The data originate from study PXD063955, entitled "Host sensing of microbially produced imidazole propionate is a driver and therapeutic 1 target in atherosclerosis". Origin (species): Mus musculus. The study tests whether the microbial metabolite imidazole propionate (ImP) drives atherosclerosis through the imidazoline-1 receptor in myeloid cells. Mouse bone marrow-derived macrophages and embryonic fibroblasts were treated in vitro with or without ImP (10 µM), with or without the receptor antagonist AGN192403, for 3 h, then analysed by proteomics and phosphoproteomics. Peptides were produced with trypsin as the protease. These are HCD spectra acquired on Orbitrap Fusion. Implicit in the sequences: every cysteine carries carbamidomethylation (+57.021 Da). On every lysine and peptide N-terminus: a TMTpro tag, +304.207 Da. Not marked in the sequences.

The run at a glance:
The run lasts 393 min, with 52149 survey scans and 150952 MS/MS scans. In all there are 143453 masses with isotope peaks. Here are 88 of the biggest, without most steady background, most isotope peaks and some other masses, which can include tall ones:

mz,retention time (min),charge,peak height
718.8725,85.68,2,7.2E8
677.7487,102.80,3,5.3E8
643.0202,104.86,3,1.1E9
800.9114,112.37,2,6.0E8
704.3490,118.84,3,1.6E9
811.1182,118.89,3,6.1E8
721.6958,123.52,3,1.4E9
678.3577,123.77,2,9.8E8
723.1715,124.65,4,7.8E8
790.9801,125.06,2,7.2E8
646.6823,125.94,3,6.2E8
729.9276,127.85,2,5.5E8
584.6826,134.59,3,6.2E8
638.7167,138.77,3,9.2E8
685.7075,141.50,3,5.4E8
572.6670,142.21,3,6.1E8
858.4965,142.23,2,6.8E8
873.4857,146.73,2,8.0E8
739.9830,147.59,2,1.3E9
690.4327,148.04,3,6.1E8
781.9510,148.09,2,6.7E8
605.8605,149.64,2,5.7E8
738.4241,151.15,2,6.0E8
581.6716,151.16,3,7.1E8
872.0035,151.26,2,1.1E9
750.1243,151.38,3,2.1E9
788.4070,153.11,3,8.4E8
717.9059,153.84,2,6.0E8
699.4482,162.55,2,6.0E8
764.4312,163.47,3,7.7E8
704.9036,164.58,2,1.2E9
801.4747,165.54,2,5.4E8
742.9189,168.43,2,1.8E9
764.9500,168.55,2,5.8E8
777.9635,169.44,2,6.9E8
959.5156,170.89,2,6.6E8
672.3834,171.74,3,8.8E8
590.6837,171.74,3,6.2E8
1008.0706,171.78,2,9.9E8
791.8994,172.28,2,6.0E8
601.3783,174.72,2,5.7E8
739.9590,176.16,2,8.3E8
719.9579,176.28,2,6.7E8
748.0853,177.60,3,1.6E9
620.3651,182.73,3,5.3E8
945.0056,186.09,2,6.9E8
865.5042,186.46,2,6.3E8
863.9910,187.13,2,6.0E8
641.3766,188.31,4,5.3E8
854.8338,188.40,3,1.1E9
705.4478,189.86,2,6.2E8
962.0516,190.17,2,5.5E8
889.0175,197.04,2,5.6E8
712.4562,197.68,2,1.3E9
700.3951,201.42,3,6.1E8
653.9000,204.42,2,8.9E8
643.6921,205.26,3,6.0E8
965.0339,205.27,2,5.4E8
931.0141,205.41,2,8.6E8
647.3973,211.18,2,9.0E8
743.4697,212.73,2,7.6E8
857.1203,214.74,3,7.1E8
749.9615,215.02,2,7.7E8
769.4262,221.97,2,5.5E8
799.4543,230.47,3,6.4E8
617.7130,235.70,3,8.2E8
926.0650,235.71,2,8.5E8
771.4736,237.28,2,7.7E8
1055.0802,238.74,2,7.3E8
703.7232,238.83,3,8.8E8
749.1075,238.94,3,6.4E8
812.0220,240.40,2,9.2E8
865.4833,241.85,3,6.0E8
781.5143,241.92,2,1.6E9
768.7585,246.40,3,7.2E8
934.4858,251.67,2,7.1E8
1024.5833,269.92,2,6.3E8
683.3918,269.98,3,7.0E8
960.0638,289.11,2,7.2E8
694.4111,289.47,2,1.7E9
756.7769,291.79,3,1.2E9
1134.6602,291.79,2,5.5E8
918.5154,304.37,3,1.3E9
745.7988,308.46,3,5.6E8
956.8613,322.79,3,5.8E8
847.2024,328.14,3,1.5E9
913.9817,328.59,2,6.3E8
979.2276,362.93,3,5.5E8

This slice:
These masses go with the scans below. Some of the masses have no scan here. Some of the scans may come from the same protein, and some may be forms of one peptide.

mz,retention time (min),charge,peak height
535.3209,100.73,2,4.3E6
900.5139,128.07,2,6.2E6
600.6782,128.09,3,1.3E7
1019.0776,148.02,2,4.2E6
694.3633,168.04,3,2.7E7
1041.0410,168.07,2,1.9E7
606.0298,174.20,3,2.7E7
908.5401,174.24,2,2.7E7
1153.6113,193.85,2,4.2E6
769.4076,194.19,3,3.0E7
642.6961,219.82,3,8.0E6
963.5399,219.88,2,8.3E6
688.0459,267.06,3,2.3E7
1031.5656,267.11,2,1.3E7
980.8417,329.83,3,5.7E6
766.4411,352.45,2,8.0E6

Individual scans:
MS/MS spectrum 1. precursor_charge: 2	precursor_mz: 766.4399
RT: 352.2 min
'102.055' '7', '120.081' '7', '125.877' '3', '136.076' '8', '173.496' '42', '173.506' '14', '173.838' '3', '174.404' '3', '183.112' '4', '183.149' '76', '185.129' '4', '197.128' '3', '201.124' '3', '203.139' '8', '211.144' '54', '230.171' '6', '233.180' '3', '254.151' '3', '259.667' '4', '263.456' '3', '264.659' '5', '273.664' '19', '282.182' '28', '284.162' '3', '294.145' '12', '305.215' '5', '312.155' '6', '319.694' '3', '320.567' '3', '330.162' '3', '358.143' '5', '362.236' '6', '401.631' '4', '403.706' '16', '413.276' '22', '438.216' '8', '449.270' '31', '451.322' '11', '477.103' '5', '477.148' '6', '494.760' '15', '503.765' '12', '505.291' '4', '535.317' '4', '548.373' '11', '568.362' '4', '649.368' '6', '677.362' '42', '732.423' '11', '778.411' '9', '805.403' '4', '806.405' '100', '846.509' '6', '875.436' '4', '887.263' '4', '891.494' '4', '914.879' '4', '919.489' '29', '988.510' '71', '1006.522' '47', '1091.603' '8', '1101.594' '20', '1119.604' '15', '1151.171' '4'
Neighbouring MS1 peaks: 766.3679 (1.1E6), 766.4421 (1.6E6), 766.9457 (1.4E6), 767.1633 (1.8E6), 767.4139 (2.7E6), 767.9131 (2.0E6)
Explained peaks:
y2 +AL: 203.139
y4 +PI: 413.276
b1 +G: 362.236
b2 +S: 449.270
b4 +PM: 677.362
b5 +E: 806.405
b6 +I: 919.489
b7 +S: 1006.522
b8 +L: 1119.604
y2-18: 185.129
b7-18: 988.510
b8-18: 1101.594
a4: 649.368
a5: 778.411
a6: 891.494
a8: 1091.603
internal-IS-18: 183.112
internal-LP-28: 183.149
internal-IS: 201.124
internal-LP: 211.144
internal-PIA: 282.182
internal-PME: 358.143
immonium E: 102.055
intact tag: 305.215
Peptide: GSPMEISLPIAL (99%)

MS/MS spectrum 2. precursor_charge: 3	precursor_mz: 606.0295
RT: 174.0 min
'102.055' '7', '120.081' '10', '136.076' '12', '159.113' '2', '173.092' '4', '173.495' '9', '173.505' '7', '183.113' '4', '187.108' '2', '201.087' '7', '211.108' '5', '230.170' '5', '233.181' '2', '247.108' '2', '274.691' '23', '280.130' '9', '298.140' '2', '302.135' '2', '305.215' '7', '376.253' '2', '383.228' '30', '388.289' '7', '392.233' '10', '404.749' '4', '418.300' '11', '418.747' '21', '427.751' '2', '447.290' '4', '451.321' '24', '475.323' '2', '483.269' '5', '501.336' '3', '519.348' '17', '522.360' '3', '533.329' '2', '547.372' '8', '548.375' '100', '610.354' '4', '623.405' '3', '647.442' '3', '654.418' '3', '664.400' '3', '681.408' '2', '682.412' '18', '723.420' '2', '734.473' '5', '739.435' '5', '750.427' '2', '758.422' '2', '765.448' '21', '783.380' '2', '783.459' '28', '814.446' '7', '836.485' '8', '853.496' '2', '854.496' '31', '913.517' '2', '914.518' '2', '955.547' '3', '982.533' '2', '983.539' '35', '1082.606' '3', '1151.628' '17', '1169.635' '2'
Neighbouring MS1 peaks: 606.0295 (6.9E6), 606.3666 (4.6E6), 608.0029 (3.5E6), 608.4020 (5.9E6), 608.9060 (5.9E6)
Explained peaks:
y1 +K: 451.321
y2 +P: 548.375
y2^2: 274.691
y3 +V: 647.442
y4 +S: 734.473
b1 +L: 418.300
b2 +T: 519.348
b3 +Y: 682.412
b4 +T: 783.459
b5 +A: 854.496
b6 +E: 983.539
b7 +V: 1082.606
b8 +S: 1169.635
b2-18: 501.336
b3-18: 664.400
b4-18: 765.448
b5-18: 836.485
b8-18: 1151.628
a3: 654.418
a6: 955.547
internal-VS-28: 159.113
internal-TA: 173.092
internal-VS: 187.108
internal-AE: 201.087
internal-TAE: 302.135
internal-VSVP: 383.228
immonium E: 102.055
immonium Y: 136.076
intact tag: 305.215
Peptide: LTYTAEVSVPK (99%)
Likely also present: AAYFGVYDTAK, charge 3, m/z 605.34; its peaks: b2 447.290, y2 522.360, b3 610.354, y3 623.405, b5 814.446, b6 913.517

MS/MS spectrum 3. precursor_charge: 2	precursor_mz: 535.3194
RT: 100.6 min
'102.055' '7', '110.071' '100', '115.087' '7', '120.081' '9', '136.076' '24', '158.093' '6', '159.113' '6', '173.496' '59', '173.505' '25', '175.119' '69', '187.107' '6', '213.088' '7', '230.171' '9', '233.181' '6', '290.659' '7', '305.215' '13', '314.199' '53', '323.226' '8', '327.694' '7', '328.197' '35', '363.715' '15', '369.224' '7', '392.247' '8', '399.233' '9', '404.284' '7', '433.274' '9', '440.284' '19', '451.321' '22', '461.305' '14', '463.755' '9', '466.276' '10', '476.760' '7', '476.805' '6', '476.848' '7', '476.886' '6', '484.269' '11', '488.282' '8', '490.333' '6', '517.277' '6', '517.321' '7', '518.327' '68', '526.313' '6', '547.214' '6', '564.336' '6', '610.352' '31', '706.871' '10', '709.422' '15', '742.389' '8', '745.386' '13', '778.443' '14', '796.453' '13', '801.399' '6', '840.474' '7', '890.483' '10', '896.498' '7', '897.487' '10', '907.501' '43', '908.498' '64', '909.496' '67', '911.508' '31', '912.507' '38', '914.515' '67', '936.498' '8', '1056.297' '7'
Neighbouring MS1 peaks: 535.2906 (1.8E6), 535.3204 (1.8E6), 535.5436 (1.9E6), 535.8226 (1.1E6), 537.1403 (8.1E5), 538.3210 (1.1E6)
Explained peaks:
y1 +R: 175.119
b1 +S: 392.247
b3 +FA: 610.352
b4 +V: 709.422
b5 +S: 796.453
y1-17: 158.093
b5-18: 778.443
precursor-18^2: 526.313
immonium F: 120.081
intact tag: 305.215
Peptide: SFAVSVR (90%)

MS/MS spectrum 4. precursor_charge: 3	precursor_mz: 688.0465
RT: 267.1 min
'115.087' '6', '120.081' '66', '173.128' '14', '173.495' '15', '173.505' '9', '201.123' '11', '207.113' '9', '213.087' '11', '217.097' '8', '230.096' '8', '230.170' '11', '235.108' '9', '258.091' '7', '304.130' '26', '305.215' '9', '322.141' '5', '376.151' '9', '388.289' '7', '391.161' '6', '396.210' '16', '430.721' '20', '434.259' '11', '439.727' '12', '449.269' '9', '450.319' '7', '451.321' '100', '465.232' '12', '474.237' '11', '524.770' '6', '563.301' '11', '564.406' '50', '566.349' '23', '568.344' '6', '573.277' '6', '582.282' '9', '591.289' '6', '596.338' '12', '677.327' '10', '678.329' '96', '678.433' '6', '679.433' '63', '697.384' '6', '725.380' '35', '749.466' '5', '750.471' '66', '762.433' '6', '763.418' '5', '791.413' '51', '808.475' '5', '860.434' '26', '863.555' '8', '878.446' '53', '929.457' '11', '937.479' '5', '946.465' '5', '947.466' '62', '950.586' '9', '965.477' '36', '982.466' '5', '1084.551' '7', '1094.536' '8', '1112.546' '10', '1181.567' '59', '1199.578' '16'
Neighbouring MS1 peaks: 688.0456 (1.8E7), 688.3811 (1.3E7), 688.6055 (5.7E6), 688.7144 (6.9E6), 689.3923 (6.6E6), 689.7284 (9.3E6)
Explained peaks:
y1 +K: 451.321
y2 +L: 564.406
y3 +D: 679.433
y4 +A: 750.471
y5 +I: 863.555
y6 +S: 950.586
b1 +E: 434.259
b2 +E: 563.301
b3 +D: 678.329
b4 +L: 791.413
b5 +S: 878.446
b6 +S: 965.477
b7 +F: 1112.546
b8 +S: 1199.578
b5-18: 860.434
b6-18: 947.466
b7-18: 1094.536
b8-18: 1181.567
a4: 763.418
a6: 937.479
a7: 1084.551
internal-LS-28: 173.128
internal-LS: 201.123
internal-SF-28: 207.113
internal-SF-18: 217.097
internal-SF: 235.108
internal-SSF-18: 304.130
internal-SSF: 322.141
immonium F: 120.081
intact tag: 305.215
Peptide: EEDLSSFSIADLK (99%)

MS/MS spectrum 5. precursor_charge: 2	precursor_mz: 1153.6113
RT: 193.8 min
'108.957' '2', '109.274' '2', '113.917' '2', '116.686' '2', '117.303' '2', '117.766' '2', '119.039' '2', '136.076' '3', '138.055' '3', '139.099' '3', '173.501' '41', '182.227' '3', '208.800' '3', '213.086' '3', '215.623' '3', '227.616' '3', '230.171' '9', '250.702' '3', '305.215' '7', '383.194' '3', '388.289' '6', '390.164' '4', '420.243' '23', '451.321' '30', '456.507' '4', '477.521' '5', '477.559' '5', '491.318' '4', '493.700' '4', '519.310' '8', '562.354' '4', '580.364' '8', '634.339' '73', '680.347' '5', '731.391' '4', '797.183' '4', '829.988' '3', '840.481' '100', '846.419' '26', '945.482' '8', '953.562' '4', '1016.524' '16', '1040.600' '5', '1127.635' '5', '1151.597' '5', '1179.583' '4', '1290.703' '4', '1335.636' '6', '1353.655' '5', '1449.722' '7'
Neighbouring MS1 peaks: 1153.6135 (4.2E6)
Explained peaks:
y1 +K: 451.321
y2 +E: 580.364
y4 +PY: 840.481
y5 +I: 953.562
y6 +S: 1040.600
y7 +S: 1127.635
y8 +Y: 1290.703
b1 +D: 420.243
b2 +V: 519.310
b3 +D: 634.339
b4 +P: 731.391
b5 +D: 846.419
b6 +V: 945.482
b7 +A: 1016.524
b8 +Y: 1179.583
b10 +SS: 1353.655
y2-18: 562.354
b10-18: 1335.636
a2: 491.318
a8: 1151.597
internal-DP: 213.086
internal-PDVA: 383.194
internal-PYE: 390.164
immonium Y: 136.076
intact tag: 305.215
Peptide: DVDPDVAYSSIPYEK (99%)

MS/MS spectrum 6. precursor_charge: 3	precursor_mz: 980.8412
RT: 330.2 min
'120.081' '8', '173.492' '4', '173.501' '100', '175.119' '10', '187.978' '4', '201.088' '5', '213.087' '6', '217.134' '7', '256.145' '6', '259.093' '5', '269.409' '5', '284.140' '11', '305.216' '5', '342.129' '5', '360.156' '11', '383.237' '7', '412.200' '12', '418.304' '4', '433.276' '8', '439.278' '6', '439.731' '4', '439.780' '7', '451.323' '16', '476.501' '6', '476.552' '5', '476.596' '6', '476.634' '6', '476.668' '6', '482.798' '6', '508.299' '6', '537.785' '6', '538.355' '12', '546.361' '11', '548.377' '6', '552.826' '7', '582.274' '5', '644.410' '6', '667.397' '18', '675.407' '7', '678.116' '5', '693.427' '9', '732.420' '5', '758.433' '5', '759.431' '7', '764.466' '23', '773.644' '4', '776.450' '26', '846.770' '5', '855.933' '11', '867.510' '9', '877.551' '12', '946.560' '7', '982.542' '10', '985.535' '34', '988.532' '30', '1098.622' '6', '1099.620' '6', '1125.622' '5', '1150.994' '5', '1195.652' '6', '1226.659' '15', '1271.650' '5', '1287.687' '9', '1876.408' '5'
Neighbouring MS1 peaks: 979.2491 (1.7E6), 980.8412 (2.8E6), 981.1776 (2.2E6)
Explained peaks:
y1 +K: 451.323
y2 +S: 538.355
y3 +E: 667.397
y5 +SL: 867.510
y6 +D: 982.542
y8 +PF: 1226.659
b1 +L: 418.304
b2 +Q: 546.361
b3 +E: 675.407
b4 +T: 776.450
b6 +PD: 988.532
b8 +PW: 1271.650
b4-18: 758.433
b4-17: 759.431
internal-DPF: 360.156
internal-PWQ: 412.200
immonium F: 120.081
intact tag: 305.216
Peptide: LQETPDPWQSLDPFDSLESK (99%)
Likely also present: QLFALSCAAEEQGMLPEDLSGVIR, charge 3, m/z 980.17; its peaks: y1 175.119, y6 644.410, b3 693.427, b4 764.466, b5 877.551, y9 985.535, y10 1098.622, b8 1195.652

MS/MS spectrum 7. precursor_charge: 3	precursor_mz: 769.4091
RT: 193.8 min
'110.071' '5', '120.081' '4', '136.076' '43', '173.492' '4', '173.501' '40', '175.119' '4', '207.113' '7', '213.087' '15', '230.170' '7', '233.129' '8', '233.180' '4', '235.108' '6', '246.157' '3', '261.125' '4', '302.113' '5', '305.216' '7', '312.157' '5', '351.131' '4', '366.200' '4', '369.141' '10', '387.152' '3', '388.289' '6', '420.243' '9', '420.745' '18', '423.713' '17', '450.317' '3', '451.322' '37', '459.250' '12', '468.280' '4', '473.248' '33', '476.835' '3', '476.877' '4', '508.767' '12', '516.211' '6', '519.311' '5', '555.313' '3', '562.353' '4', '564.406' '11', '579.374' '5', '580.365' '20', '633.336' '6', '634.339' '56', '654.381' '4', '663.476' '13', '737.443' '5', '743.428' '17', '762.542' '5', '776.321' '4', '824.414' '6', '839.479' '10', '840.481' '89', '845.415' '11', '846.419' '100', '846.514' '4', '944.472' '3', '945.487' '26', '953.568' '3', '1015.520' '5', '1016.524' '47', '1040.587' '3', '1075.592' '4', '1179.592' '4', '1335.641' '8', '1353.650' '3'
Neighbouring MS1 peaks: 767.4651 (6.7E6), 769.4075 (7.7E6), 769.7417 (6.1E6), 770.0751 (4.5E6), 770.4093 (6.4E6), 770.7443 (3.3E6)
The same neutral mass as scan 5, at another charge and at about the same time. Recurring here: scan 5's b6, b7, b8, b10, y1, y2, y4 and y5.
Explained peaks:
y1 +K: 451.322
y2 +E: 580.365
y3 +Y: 743.428
y4 +P: 840.481
y4^2: 420.745
y5 +I: 953.568
b1 +D: 420.243
b2 +V: 519.311
b3 +D: 634.339
b5 +PD: 846.419
b6 +V: 945.487
b7 +A: 1016.524
b8 +Y: 1179.592
b10 +SS: 1353.650
y2-18: 562.353
y5-18^2: 468.280
y7-18^2: 555.313
b10-18: 1335.641
internal-AY-28: 207.113
internal-DP: 213.087
internal-PY-28: 233.129
internal-AY: 235.108
internal-PY: 261.125
internal-VDP: 312.157
immonium Y: 136.076
intact tag: 305.216
Peptide: DVDPDVAYSSIPYEK (99%)

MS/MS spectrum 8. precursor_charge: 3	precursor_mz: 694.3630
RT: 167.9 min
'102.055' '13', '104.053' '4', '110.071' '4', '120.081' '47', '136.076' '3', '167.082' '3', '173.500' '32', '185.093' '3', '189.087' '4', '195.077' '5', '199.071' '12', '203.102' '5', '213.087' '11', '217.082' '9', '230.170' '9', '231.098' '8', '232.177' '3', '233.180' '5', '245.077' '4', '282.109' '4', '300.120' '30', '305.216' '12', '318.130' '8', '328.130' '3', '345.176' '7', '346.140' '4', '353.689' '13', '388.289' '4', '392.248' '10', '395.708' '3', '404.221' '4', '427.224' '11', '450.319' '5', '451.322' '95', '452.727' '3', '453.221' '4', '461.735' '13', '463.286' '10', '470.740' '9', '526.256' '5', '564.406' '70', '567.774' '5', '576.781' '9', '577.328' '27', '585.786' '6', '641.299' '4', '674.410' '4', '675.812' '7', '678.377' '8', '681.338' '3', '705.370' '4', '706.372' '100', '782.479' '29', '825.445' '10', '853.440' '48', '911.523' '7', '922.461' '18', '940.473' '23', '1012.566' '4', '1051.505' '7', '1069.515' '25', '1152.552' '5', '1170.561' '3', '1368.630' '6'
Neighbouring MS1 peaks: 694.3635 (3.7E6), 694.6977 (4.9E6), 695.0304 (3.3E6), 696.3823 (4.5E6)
Explained peaks:
y1 +K: 451.322
y2 +L: 564.406
y4 +SM: 782.479
y5 +E: 911.523
y6 +T: 1012.566
b1 +S: 392.248
b2 +A: 463.286
b3 +N: 577.328
b4 +E: 706.372
b5 +F: 853.440
b6 +S: 940.473
b7 +E: 1069.515
b8 +T: 1170.561
b6-18: 922.461
b7-18: 1051.505
b8-18: 1152.552
b10-18: 1368.630
a4: 678.377
a5: 825.445
internal-SE-28: 189.087
internal-SE-18: 199.071
internal-ET-28: 203.102
internal-ET-18: 213.087
internal-SE: 217.082
internal-ET: 231.098
internal-SET-18: 300.120
internal-SET: 318.130
immonium E: 102.055
immonium M: 104.053
immonium F: 120.081
intact tag: 305.216
Peptide: SANEFSETESMLK (99%)

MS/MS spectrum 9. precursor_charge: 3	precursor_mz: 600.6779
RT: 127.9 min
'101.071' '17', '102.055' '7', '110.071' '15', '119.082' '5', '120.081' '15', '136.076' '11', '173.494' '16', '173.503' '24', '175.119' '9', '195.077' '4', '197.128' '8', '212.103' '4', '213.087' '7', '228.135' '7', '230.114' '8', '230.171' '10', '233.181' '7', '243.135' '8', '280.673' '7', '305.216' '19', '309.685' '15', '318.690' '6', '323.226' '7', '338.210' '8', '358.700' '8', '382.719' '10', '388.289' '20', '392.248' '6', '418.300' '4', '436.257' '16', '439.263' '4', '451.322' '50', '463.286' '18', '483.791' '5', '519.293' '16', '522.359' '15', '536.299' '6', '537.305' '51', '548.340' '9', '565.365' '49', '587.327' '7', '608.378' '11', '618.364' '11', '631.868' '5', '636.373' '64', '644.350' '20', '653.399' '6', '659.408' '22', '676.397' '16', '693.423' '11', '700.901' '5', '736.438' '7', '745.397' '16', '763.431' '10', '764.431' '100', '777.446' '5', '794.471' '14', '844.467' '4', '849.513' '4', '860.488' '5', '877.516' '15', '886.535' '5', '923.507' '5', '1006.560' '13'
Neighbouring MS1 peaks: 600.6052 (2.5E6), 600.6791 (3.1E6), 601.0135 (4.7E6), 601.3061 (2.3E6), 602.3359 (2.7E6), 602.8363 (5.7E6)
Explained peaks:
y1 +K: 451.322
y2 +N: 565.365
y3 +Q: 693.423
y4 +T: 794.471
y5 +E: 923.507
b1 +M: 436.257
b2 +T: 537.305
b3 +V: 636.373
b4 +Q: 764.431
b5 +L: 877.516
b6 +E: 1006.560
y2-17: 548.340
y3-17: 676.397
y4-17: 777.446
b2-18: 519.293
b3-18: 618.364
b5-17: 860.488
a3: 608.378
a4: 736.438
internal-TQ-18: 212.103
internal-VQ: 228.135
internal-TQ: 230.114
internal-LE: 243.135
immonium Q: 101.071
immonium E: 102.055
intact tag: 305.216
Peptide: MTVQLETQNK (99%)

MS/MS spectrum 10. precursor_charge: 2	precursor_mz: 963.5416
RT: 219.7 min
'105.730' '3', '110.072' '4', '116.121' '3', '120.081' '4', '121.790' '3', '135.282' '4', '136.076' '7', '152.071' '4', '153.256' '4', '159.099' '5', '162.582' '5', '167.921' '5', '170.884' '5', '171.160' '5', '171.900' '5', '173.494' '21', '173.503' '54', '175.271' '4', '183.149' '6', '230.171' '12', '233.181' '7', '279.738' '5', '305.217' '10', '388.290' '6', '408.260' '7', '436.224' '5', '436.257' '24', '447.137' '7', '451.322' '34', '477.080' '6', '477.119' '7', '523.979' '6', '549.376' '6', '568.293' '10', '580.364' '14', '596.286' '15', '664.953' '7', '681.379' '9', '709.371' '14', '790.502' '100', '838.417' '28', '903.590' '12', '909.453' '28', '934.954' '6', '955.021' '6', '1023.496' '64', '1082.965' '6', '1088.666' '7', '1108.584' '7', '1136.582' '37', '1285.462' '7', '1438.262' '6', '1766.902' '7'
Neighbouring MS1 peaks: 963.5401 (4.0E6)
Explained peaks:
y1 +K: 451.322
y2 +E: 580.364
y4 +PL: 790.502
y5 +I: 903.590
y7 +AN: 1088.666
b1 +M: 436.257
b2 +C: 596.286
b3 +L: 709.371
b4 +E: 838.417
b5 +A: 909.453
b6 +N: 1023.496
b7 +I: 1136.582
a1: 408.260
a2: 568.293
a3: 681.379
a7: 1108.584
precursor-17^2: 955.021
intact tag: 305.217
Peptide: MCLEANIPLEK (99%)

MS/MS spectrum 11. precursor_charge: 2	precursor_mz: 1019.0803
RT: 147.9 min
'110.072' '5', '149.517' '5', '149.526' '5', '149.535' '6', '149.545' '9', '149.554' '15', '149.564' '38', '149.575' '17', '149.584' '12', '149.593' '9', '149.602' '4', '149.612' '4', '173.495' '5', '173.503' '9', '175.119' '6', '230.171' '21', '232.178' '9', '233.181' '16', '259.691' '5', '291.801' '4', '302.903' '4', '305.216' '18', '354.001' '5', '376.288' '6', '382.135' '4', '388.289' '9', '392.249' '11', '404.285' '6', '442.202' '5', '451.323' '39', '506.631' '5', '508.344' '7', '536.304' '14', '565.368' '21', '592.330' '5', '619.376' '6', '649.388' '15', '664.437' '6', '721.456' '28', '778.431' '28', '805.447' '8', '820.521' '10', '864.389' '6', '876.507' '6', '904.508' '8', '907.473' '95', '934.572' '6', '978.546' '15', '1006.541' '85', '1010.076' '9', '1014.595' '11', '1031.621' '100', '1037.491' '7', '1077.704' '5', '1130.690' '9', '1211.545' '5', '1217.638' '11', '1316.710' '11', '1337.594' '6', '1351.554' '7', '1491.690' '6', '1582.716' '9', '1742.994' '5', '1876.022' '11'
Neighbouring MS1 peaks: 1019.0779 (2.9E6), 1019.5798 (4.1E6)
Explained peaks:
y1 +K: 451.323
y2 +N: 565.368
y3 +V: 664.437
y4 +G: 721.456
y5 +V: 820.521
y6 +N: 934.572
y7 +P: 1031.621
y8 +V: 1130.690
b1 +S: 392.249
b3 +GS: 536.304
b4 +L: 649.388
b5 +E: 778.431
b6 +E: 907.473
b7 +V: 1006.541
b9 +PN: 1217.638
b10 +V: 1316.710
y7-17: 1014.595
a7: 978.546
precursor-18^2: 1010.076
intact tag: 305.216
Peptide: SGSLEEVPNVGVNK (99%)

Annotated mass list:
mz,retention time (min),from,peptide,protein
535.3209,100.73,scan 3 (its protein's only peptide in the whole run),SFAVSVR,Alg6 (rests on one peptide)
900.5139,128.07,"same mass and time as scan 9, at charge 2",MTVQLETQNK,Blvra
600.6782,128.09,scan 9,MTVQLETQNK,Blvra
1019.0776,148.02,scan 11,SGSLEEVPNVGVNK,Blvra
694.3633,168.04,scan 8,SANEFSETESMLK,Lta4h
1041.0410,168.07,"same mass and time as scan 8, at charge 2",SANEFSETESMLK,Lta4h
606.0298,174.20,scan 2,LTYTAEVSVPK,Lta4h
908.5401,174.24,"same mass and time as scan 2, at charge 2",LTYTAEVSVPK,Lta4h
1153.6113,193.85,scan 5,DVDPDVAYSSIPYEK,Lta4h
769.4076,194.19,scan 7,DVDPDVAYSSIPYEK,Lta4h
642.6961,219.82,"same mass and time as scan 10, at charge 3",MCLEANIPLEK,Cggbp1
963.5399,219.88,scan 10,MCLEANIPLEK,Cggbp1
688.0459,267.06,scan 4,EEDLSSFSIADLK,Lta4h
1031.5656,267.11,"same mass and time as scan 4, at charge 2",EEDLSSFSIADLK,Lta4h
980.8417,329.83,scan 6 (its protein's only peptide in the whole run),LQETPDPWQSLDPFDSLESK,Ncaph2 (rests on one peptide)
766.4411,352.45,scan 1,GSPMEISLPIAL,Lta4h

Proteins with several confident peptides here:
- Scans 1, 2, 4, 5, 7 and 8: 5 peptides of Leukotriene A-4 hydrolase (Lta4h, P24527). These scans cover residues 84-95, 155-165, 231-243, 372-386 and 481-493 of its 611 residues.
- Scans 9 and 11: 2 peptides of Biliverdin reductase A (Blvra, Q9CY64). These scans cover residues 200-209 and 234-247 of its 295 residues.